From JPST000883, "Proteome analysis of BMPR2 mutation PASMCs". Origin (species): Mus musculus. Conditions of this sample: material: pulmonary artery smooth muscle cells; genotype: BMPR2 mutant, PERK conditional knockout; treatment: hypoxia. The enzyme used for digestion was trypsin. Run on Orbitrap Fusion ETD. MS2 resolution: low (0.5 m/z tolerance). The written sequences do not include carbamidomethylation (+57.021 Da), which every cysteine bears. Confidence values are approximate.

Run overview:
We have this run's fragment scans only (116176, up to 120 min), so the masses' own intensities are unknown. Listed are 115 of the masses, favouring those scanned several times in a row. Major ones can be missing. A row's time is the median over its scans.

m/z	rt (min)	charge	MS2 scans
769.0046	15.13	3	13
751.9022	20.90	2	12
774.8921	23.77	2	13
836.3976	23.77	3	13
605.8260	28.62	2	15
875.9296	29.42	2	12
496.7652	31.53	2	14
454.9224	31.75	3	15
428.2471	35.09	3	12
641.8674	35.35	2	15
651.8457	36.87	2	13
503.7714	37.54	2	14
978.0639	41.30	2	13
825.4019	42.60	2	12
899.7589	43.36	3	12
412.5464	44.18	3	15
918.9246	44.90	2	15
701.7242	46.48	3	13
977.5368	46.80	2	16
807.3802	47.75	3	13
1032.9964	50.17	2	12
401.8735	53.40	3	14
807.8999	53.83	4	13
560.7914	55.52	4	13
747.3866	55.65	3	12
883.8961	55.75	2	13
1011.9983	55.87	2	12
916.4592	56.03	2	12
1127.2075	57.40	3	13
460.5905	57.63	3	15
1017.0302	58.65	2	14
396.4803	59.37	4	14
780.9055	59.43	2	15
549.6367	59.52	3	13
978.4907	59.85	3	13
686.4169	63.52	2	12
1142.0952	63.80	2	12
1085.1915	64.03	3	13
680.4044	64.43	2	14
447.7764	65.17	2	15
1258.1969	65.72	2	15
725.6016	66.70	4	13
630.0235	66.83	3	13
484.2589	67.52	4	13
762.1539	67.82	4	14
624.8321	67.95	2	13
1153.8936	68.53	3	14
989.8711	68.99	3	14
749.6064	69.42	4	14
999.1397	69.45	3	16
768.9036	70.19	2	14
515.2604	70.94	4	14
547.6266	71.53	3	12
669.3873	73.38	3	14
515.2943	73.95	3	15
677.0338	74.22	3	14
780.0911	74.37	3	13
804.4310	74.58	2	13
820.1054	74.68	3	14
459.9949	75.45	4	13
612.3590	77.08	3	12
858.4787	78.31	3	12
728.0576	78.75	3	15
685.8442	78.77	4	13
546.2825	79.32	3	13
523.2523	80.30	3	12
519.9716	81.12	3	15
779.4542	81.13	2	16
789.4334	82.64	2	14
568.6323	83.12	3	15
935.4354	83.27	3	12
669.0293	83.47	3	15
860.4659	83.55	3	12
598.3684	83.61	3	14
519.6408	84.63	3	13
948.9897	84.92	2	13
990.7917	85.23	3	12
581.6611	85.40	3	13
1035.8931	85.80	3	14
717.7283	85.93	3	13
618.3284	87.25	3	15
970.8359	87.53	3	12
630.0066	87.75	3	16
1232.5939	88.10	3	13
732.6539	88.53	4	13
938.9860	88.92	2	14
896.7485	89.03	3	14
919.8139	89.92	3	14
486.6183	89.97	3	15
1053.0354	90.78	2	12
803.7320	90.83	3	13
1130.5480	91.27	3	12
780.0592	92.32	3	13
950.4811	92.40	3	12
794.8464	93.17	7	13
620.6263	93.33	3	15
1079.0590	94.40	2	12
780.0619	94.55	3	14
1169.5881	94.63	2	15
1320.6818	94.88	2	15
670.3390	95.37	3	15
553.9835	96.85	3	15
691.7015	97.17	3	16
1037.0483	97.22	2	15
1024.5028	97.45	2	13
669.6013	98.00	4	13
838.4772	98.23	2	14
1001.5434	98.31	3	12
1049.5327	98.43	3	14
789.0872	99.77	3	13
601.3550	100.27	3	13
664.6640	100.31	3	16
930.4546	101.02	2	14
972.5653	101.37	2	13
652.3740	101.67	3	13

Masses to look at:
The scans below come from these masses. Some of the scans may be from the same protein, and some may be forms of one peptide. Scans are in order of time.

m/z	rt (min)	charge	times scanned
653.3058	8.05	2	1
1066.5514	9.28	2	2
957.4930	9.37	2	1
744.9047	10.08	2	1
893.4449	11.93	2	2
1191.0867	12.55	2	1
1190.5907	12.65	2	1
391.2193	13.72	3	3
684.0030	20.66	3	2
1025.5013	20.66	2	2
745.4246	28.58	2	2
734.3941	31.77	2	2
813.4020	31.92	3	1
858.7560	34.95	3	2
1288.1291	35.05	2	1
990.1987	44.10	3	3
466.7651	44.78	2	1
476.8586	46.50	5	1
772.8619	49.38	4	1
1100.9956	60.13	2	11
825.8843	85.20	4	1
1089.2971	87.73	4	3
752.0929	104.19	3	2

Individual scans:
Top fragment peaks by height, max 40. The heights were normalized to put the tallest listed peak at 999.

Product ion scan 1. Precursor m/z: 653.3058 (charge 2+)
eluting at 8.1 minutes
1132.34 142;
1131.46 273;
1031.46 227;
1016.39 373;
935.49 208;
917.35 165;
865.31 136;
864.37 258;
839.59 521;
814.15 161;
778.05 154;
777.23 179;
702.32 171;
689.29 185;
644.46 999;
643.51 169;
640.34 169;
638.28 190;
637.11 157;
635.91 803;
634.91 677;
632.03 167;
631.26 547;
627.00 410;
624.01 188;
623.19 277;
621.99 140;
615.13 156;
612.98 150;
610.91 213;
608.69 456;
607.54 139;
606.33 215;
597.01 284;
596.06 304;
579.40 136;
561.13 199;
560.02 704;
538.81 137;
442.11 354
Explained peaks: {"777.23": "y7", "864.37": "y8", "442.11": "b4", "1016.39": "b10", "1131.46": "b11", "644.46": "p-H2O^2", "865.31": "y8 13C", "1132.34": "b11 13C"}
Peptide call: GLRDSPSSSEDR
How sure: 90%
Source protein: Torsin-1A-interacting protein 1 (Tor1aip1, Q921T2)

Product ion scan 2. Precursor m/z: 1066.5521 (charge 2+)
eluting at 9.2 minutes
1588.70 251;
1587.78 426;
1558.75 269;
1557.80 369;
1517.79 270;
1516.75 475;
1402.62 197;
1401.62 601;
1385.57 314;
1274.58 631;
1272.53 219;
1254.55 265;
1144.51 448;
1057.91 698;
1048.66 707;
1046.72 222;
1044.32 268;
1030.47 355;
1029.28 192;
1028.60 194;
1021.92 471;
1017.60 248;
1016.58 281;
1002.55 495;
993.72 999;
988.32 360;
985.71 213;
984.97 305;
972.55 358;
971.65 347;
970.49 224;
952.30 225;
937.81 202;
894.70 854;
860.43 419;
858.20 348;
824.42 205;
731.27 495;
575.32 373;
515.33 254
Explained peaks: {"575.32": "y5", "731.27": "y7", "860.43": "y8", "988.32": "y9", "1274.58": "y12", "1516.75": "y14", "1587.78": "y15", "894.70": "y17^2", "952.30": "y18^2", "1002.55": "y19^2", "1016.58": "b10", "1144.51": "b11", "1272.53": "b12", "1401.62": "b13", "1557.80": "b15", "970.49": "y9-H2O", "1254.55": "b12-H2O", "1517.79": "y14 13C", "1558.75": "b15 13C", "1588.70": "y15 13C"}
Peptide call: KTDTVANQGTKQEGVSNQVK
How sure: 99%
Source protein: Ribosome-binding protein 1 (Rrbp1, Q99PL5)

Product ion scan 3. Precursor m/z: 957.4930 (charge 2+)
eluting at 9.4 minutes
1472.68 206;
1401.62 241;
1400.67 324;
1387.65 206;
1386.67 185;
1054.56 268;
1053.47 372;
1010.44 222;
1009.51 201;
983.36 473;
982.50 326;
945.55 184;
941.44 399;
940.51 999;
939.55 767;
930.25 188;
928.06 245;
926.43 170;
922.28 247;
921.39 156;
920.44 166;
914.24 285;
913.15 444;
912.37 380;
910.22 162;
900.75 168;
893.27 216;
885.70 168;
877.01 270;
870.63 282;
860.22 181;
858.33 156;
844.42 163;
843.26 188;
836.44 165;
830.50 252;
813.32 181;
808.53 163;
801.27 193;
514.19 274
Explained peaks: {"514.19": "y5", "982.50": "y9", "1053.47": "y10", "922.28": "y17^2", "1400.67": "b13", "843.26": "b8-H2O", "1054.56": "y10 13C", "1401.62": "b13 13C"}
Peptide call: ASMVQSQEAPKQDAPAKK
How sure: 90%
Source protein: Ribosome-binding protein 1 (Rrbp1, Q99PL5)

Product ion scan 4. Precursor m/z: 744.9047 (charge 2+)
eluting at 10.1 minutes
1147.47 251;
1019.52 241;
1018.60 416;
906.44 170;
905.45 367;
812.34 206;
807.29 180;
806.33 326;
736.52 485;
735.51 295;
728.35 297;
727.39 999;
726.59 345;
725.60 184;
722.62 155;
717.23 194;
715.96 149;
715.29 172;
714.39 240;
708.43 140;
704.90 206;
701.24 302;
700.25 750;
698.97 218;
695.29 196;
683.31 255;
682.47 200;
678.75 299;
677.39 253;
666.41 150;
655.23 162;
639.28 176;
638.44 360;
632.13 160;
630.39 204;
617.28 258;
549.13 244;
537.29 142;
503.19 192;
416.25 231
Explained peaks: {"549.13": "y5", "677.39": "y6", "806.33": "y7", "905.45": "y8", "1018.60": "y9", "1147.47": "y10", "638.44": "y11^2", "695.29": "y12^2", "683.31": "b6", "812.34": "b7", "807.29": "y7 13C", "906.44": "y8 13C", "1019.52": "y9 13C"}
Peptide call: VNKELVEKSEASR
How sure: 99%
Source protein: Ribosome-binding protein 1 (Rrbp1, Q99PL5)

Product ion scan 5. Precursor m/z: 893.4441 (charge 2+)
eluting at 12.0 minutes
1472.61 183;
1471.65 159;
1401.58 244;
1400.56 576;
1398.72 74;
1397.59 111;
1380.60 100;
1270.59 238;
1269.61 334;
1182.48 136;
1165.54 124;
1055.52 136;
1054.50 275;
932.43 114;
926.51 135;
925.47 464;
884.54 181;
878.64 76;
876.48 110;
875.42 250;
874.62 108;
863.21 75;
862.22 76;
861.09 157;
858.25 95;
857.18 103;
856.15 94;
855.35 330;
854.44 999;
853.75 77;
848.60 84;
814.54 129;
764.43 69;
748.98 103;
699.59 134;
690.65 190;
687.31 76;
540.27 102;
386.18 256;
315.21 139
Compared with scan 3, the neutral mass is about 128.10 Da lighter. Shared peaks include that scan's b13. Shifted by that mass: scan 3's y5 to 386.18 (y4 here), y9 to 854.44 (y8 here), y10 to 925.47 (y9 here).
Explained peaks: {"315.21": "y3", "386.18": "y4", "854.44": "y8", "925.47": "y9", "1054.50": "y10", "1182.48": "y11", "1269.61": "y12", "1397.59": "y13", "699.59": "y13^2", "748.98": "y14^2", "814.54": "y15^2", "932.43": "b9", "1400.56": "b13", "1471.65": "b14", "1165.54": "y11-NH3", "1380.60": "y13-NH3", "884.54": "p-H2O^2", "855.35": "y8 13C", "926.51": "y9 13C", "1055.52": "y10 13C", "1270.59": "y12 13C", "1398.72": "y13 13C", "1401.58": "b13 13C", "1472.61": "b14 13C"}
Peptide call: ASMVQSQEAPKQDAPAK
How sure: 99%
Source protein: Ribosome-binding protein 1 (Rrbp1, Q99PL5)

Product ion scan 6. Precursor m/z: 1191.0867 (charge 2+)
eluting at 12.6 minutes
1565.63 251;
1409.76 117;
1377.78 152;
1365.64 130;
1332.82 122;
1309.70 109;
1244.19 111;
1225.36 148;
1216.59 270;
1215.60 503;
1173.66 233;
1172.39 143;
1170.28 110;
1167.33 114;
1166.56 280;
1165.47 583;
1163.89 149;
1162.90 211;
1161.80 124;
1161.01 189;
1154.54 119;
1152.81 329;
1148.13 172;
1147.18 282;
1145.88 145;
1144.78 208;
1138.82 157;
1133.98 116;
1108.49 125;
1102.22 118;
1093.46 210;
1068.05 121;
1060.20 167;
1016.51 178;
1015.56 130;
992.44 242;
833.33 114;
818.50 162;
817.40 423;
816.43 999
Explained peaks: {"816.43": "y6", "1015.56": "y8", "1144.78": "y9", "1215.60": "y10", "1165.47": "b11", "1365.64": "b13", "817.40": "y6 13C", "1145.88": "y9 13C", "1166.56": "b11 13C", "1216.59": "y10 13C"}
Peptide call: AQTSHANLRADAEKAQEQQQR isolated at M+1
How sure: 45%
Source protein: Ribosome-binding protein 1 (Rrbp1, Q99PL5), if the peptide is right

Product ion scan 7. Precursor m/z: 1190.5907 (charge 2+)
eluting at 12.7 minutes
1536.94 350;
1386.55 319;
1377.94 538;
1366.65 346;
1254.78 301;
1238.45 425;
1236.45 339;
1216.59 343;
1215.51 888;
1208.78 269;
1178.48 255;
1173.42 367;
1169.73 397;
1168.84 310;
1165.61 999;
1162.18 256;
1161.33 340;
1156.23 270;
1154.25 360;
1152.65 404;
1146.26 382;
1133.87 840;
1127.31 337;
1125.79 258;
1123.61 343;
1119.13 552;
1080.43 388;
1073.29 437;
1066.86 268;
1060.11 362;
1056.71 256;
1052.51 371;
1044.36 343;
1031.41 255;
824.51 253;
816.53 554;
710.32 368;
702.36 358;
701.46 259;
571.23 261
Explained peaks: {"816.53": "y6", "1215.51": "y10", "701.46": "y12^2", "710.32": "b7", "1165.61": "b11", "1236.45": "b12", "1216.59": "y10 13C"}
Peptide call: AQTSHANLRADAEKAQEQQQR
How sure: 90%
Source protein: Ribosome-binding protein 1 (Rrbp1, Q99PL5)

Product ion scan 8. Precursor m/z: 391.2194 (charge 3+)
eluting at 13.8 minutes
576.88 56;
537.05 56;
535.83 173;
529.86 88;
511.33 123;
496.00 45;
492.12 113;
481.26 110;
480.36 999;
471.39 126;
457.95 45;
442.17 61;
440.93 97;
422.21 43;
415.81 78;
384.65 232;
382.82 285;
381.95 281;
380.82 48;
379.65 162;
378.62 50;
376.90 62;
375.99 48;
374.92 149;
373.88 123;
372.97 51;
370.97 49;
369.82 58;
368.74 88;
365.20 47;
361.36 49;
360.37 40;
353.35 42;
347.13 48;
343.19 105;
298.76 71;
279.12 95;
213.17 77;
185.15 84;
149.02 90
Explained peaks: {"373.88": "y7^2", "422.21": "y8^2"}
Peptide call: QTVPEVRAGSK
How sure: 65%
Source protein: MAX gene-associated protein (Mga, A2AWL7), if the peptide is right

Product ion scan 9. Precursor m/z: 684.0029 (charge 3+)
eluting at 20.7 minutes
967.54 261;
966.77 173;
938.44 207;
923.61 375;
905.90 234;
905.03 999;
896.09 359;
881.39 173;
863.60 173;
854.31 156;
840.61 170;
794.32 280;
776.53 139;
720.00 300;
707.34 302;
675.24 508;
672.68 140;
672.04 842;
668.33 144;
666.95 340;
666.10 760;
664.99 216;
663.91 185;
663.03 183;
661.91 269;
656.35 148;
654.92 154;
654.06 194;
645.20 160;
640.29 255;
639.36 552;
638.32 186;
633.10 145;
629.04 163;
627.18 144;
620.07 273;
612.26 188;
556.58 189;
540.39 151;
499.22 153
Explained peaks: {"707.34": "y7", "794.32": "y8", "881.39": "y9", "938.44": "y10", "627.18": "y13^2", "720.00": "y15^2", "776.53": "y16^2", "840.61": "y17^2", "905.03": "y18^2", "499.22": "b4", "612.26": "b5", "629.04": "b12^2", "672.04": "b13^2", "923.61": "b18^2"}
Peptide call: LQEQLGKAEDGSSSKEGTSV
How sure: 99%
Source protein: Ribosome-binding protein 1 (Rrbp1, Q99PL5)

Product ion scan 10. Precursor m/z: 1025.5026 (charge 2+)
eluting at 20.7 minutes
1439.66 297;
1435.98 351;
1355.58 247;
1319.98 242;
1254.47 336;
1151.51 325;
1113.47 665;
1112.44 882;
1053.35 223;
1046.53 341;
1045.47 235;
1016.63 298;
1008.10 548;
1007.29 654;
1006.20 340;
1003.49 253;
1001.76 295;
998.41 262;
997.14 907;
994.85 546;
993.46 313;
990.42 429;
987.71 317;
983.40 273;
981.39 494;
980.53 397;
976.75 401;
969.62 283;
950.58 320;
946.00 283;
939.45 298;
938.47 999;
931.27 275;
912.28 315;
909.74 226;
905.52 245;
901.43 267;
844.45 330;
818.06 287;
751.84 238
Explained peaks: {"938.47": "y10", "1053.35": "y11", "1112.44": "b10", "844.45": "b16^2", "1151.51": "b11-H2O", "1016.63": "p-H2O^2", "939.45": "y10 13C", "1113.47": "b10 13C"}
Peptide call: LQEQLGKAEDGSSSKEGTSV
How sure: 60%
Source protein: Ribosome-binding protein 1 (Rrbp1, Q99PL5), if the peptide is right

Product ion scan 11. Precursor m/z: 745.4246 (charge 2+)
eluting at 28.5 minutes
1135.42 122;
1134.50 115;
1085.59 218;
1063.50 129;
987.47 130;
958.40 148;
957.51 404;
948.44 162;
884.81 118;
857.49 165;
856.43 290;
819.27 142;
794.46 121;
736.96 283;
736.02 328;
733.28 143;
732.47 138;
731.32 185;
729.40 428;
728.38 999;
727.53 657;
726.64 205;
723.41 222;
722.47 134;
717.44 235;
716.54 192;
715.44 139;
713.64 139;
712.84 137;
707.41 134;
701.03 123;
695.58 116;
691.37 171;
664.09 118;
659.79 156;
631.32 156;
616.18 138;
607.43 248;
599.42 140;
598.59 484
Explained peaks: {"631.32": "y5", "728.38": "y6", "856.43": "y7", "957.51": "y8", "1085.59": "y9", "607.43": "y10^2", "616.18": "b5-H2O", "736.02": "p-H2O^2", "729.40": "y6 13C", "857.49": "y7 13C", "958.40": "y8 13C"}
Peptide call: YIQQTKPLTLER
How sure: 99%
Source protein: Cleavage and polyadenylation specificity factor subunit 5 (Nudt21, Q9CQF3)

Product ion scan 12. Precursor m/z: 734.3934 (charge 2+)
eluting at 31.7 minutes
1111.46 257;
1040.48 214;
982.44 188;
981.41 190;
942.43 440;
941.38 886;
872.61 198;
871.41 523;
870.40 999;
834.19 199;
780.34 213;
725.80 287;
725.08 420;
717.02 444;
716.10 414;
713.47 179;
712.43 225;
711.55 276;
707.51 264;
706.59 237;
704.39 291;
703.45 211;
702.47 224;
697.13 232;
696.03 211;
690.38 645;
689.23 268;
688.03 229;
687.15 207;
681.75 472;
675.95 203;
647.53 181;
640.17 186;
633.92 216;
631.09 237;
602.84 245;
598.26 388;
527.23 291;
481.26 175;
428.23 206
Explained peaks: {"870.40": "y9", "941.38": "y10", "1040.48": "y11", "1111.46": "y12", "428.23": "b5", "527.23": "b6", "598.26": "b7", "725.08": "p-H2O^2", "871.41": "y9 13C", "942.43": "y10 13C"}
Peptide call: VSAVAVAPTSVHSSVG
How sure: 90%
Source protein: Ribosome-binding protein 1 (Rrbp1, Q99PL5)

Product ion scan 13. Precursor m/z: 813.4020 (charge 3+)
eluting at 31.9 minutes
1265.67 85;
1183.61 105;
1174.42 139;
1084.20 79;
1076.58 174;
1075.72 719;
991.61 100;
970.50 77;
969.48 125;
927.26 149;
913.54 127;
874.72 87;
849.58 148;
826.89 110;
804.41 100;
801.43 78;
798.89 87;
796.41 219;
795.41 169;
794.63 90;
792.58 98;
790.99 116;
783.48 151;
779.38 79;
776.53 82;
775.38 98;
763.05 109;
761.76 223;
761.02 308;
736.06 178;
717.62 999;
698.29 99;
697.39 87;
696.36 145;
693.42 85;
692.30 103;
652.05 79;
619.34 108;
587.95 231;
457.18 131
Explained peaks: {"696.36": "y7", "783.48": "y8", "619.34": "y12^2", "1084.20": "b21^2", "1183.61": "b12-H2O"}
Peptide call: ETAGSTNSRPSIPVEESPGRNPGV
How sure: 60%
Source protein: Metal transporter CNNM3 (Cnnm3, Q32NY4), if the peptide is right

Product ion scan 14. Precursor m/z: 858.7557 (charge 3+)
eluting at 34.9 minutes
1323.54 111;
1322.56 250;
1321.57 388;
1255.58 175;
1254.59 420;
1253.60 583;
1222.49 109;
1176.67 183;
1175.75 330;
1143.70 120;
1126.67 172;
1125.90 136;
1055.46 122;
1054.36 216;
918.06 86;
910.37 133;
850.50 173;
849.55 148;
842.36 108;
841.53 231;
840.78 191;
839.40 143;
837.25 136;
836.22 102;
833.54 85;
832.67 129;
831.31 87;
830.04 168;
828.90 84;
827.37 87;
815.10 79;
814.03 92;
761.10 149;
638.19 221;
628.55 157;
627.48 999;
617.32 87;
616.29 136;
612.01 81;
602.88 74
Explained peaks: {"616.29": "y5", "1253.60": "y11", "627.48": "y11^2", "761.10": "y14^2", "918.06": "y18^2", "1125.90": "y22^2", "1175.75": "y23^2", "830.04": "y24^3", "839.40": "b8", "910.37": "b9", "1054.36": "b11", "1222.49": "b13", "612.01": "b13^2", "1321.57": "b14", "602.88": "b13-H2O^2", "849.55": "b18-H2O^2", "1055.46": "b11 13C", "1254.59": "y11 13C", "1322.56": "b14 13C"}
Peptide call: SHVEDGDVAGSPAVPPAEQDPMKLK
How sure: 90%
Source protein: Ribosome-binding protein 1 (Rrbp1, Q99PL5)

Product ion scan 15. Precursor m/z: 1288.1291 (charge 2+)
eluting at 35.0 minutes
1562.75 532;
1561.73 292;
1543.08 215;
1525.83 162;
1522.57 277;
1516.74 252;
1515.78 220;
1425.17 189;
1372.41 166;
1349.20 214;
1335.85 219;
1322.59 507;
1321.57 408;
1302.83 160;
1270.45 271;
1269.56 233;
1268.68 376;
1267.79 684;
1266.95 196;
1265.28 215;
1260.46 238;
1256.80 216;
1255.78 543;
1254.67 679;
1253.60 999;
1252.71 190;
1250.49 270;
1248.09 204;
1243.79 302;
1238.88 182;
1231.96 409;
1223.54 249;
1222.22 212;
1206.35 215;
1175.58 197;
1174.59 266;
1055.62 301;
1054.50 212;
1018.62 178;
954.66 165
Explained peaks: {"1253.60": "y11", "1054.50": "b11", "1321.57": "b14", "1515.78": "b16", "1254.67": "y11 13C", "1516.74": "b16 13C"}
Peptide call: SHVEDGDVAGSPAVPPAEQDPMKLK isolated at M+1
How sure: 60%
Source protein: Ribosome-binding protein 1 (Rrbp1, Q99PL5), if the peptide is right

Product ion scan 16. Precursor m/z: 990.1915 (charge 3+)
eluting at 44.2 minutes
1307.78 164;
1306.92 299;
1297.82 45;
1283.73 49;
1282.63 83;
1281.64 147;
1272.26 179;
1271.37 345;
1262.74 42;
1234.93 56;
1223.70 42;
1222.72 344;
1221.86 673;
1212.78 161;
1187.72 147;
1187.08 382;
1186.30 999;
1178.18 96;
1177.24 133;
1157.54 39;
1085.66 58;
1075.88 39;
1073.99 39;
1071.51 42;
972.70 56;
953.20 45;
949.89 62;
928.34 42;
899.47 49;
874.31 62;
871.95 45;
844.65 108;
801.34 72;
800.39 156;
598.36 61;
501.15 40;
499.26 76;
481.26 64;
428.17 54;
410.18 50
Explained peaks: {"800.39": "y7", "899.47": "y8", "1071.51": "y10", "1281.64": "y12", "1186.30": "y23^2", "1221.86": "y24^2", "1271.37": "y25^2", "1306.92": "y26^2", "928.34": "y28^3", "428.17": "b5", "598.36": "b7", "844.65": "b18^2", "1234.93": "b26^2", "1177.24": "y23-H2O^2", "1212.78": "y24-H2O^2", "1297.82": "y26-H2O^2", "410.18": "b5-H2O", "801.34": "y7 13C", "1282.63": "y12 13C"}
Peptide call: VSAVAVAPTSVHSSVGHTPIATVPAMPQEK
How sure: 90%
Source protein: Ribosome-binding protein 1 (Rrbp1, Q99PL5)

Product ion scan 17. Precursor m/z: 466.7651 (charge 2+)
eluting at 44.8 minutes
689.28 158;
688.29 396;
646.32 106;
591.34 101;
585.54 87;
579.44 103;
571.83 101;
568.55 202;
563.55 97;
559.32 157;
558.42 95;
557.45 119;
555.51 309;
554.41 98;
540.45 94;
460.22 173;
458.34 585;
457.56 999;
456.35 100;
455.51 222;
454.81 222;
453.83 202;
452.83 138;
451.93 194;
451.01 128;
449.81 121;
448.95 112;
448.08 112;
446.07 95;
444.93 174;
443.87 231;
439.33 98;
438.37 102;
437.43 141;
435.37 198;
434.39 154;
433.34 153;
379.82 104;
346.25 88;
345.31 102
Explained peaks: {"345.31": "y3", "688.29": "y6", "457.56": "p-H2O^2", "689.28": "y6 13C"}
Peptide call: LMTEILGR
How sure: 60%
Source protein: Cleavage and polyadenylation specificity factor subunit 5 (Nudt21, Q9CQF3), if the peptide is right

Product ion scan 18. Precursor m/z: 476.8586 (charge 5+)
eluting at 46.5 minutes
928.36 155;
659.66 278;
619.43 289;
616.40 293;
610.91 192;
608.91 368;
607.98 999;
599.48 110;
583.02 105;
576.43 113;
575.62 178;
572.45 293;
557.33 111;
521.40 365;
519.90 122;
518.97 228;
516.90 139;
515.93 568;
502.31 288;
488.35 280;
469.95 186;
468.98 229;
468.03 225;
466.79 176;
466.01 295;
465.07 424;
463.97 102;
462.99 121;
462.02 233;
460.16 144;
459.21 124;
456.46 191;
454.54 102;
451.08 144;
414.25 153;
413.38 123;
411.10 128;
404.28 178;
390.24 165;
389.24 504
Explained peaks: {"557.33": "y5", "518.97": "y9^2", "619.43": "y11^2", "414.25": "b4", "515.93": "b9^2", "572.45": "b10^2"}
Peptide call: VKADFKELVLSNNDLHEPGVR
How sure: 99%
Source protein: Ribonuclease inhibitor (Rnh1, Q91VI7)

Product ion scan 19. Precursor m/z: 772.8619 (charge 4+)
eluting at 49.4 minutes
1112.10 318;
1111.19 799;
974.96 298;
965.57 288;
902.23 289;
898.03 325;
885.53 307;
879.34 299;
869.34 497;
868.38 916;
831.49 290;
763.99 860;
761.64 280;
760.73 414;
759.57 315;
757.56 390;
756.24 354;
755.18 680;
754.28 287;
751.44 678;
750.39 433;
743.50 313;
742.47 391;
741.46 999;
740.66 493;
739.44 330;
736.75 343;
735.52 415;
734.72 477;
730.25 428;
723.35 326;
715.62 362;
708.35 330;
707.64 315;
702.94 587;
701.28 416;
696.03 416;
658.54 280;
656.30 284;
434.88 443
Explained peaks: {"656.30": "y5", "868.38": "y7", "658.54": "b6", "741.46": "b13^2", "902.23": "b16^2", "702.94": "b19^3", "1111.19": "b20^2", "879.34": "b24^3", "754.28": "y6-NH3", "965.57": "y8-H2O", "869.34": "y7 13C"}
Peptide call: GETLRTELPQKEVFSSSDTDPDMAFCK
How sure: 90%
Source protein: Multifunctional procollagen lysine hydroxylase and glycosyltransferase LH3 (Plod3, Q9R0E1)

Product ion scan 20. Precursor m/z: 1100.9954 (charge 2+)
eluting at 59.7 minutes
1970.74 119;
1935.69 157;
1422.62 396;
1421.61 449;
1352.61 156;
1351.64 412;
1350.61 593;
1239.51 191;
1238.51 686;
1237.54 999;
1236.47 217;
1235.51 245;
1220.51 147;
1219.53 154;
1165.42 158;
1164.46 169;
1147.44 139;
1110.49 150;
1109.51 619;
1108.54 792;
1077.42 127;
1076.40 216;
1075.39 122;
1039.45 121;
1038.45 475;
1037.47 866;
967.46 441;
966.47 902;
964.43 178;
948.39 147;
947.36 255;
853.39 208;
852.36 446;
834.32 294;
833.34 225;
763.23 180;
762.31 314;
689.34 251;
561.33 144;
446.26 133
Explained peaks: {"446.26": "y4", "561.33": "y5", "689.34": "y6", "852.36": "y7", "966.47": "y8", "1037.47": "y9", "1108.54": "y10", "1237.54": "y11", "1350.61": "y12", "1421.61": "y13", "964.43": "b8", "1164.46": "b10", "1235.51": "b11", "1219.53": "y11-H2O", "762.31": "b6-H2O", "833.34": "b7-H2O", "834.32": "b7-NH3", "947.36": "b8-NH3", "1075.39": "b9-H2O", "1076.40": "b9-NH3", "1147.44": "b10-NH3", "853.39": "y7 13C", "967.46": "y8 13C", "1038.45": "y9 13C", "1077.42": "b9-NH3 13C", "1109.51": "y10 13C", "1236.47": "b11 13C", "1238.51": "y11 13C", "1351.64": "y12 13C", "1422.62": "y13 13C"}
Peptide call: EMEENFALEAANYQDTIGR
How sure: 99%
Source protein: Vimentin (Vim, P20152)

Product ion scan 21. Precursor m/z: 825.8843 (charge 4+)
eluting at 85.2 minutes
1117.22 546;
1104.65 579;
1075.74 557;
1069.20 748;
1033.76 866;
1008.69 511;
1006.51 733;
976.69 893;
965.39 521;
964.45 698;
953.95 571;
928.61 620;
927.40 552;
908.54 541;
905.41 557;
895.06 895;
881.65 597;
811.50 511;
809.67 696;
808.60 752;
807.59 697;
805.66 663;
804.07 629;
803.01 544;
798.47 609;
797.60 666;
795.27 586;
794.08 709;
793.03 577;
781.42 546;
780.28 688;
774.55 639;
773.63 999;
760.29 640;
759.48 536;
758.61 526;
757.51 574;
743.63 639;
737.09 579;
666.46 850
Explained peaks: {"895.06": "y15^2", "976.69": "y16^2", "1033.76": "y17^2", "1069.20": "y18^2", "1104.65": "y19^2", "780.28": "b6", "964.45": "b8", "965.39": "b8 13C"}
Peptide call: EMEENFALEAANYQDTIGRLQDEIQNMK
How sure: 90%
Source protein: Vimentin (Vim, P20152)

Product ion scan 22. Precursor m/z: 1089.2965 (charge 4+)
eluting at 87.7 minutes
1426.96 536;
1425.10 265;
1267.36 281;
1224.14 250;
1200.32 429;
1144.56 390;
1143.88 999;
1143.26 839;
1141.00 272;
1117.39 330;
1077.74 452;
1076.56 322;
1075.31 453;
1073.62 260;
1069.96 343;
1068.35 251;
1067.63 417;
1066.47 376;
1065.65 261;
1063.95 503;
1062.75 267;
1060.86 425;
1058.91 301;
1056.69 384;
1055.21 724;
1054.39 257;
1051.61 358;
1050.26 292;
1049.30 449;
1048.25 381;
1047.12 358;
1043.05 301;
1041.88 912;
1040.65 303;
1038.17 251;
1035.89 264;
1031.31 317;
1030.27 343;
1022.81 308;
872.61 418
Explained peaks: no assignments
Peptide call: unidentified

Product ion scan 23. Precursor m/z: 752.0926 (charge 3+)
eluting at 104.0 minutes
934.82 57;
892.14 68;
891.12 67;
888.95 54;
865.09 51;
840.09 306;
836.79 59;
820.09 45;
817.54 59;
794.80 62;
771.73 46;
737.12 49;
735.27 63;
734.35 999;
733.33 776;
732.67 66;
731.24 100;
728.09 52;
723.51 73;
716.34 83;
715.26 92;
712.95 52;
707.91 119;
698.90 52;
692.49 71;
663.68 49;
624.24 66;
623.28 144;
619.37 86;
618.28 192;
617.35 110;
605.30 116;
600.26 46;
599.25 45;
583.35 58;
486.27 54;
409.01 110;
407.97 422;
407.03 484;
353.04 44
Explained peaks: {"486.27": "y4", "734.35": "y13^2", "617.35": "b12^2", "723.51": "b14^2"}
Peptide call: MAGEADGRFKGLLVPILLPEK
How sure: 60%
Source protein: Mannose-P-dolichol utilization defect 1 protein (Mpdu1, Q9R0Q9), if the peptide is right

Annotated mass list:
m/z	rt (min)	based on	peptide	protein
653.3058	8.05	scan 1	GLRDSPSSSEDR	Tor1aip1
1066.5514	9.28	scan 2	KTDTVANQGTKQEGVSNQVK	Rrbp1
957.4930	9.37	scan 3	ASMVQSQEAPKQDAPAKK	Rrbp1
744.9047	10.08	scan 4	VNKELVEKSEASR	Rrbp1
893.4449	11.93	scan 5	ASMVQSQEAPKQDAPAK	Rrbp1
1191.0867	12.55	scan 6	AQTSHANLRADAEKAQEQQQR isolated at M+1 (only a guess)	Rrbp1, if the peptide is right
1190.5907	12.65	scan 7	AQTSHANLRADAEKAQEQQQR	Rrbp1
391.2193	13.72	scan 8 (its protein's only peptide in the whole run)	QTVPEVRAGSK (uncertain)	Mga, if the peptide is right (rests on one peptide)
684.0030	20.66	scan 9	LQEQLGKAEDGSSSKEGTSV	Rrbp1
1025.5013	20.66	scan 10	LQEQLGKAEDGSSSKEGTSV (uncertain)	Rrbp1, if the peptide is right
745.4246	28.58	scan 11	YIQQTKPLTLER	Nudt21
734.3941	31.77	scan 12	VSAVAVAPTSVHSSVG	Rrbp1
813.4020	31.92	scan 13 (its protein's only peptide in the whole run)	ETAGSTNSRPSIPVEESPGRNPGV (uncertain)	Cnnm3, if the peptide is right (rests on one peptide)
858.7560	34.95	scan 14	SHVEDGDVAGSPAVPPAEQDPMKLK	Rrbp1
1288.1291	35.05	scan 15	SHVEDGDVAGSPAVPPAEQDPMKLK isolated at M+1 (uncertain)	Rrbp1, if the peptide is right
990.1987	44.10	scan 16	VSAVAVAPTSVHSSVGHTPIATVPAMPQEK	Rrbp1
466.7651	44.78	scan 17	LMTEILGR (uncertain)	Nudt21, if the peptide is right
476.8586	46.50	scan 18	VKADFKELVLSNNDLHEPGVR	Rnh1
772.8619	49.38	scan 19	GETLRTELPQKEVFSSSDTDPDMAFCK	Plod3
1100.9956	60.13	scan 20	EMEENFALEAANYQDTIGR	Vim
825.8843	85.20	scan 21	EMEENFALEAANYQDTIGRLQDEIQNMK	Vim
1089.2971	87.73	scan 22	unlabelled	-
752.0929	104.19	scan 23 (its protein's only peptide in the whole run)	MAGEADGRFKGLLVPILLPEK (uncertain)	Mpdu1, if the peptide is right (rests on one peptide)

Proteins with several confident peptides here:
- Scans 2, 3, 4, 5, 7, 9, 12, 14 and 16: 9 peptides of Ribosome-binding protein 1 (Rrbp1, Q99PL5). These scans cover residues 102-131, 742-761, 813-830, 1037-1049, 1097-1117, 1462-1486 and 1586-1605 of its 1605 residues. Scans 6, 10 and 15 may belong here too.
- Scans 20 and 21: 2 peptides of Vimentin (Vim, P20152). These scans cover residues 346-373 of its 466 residues.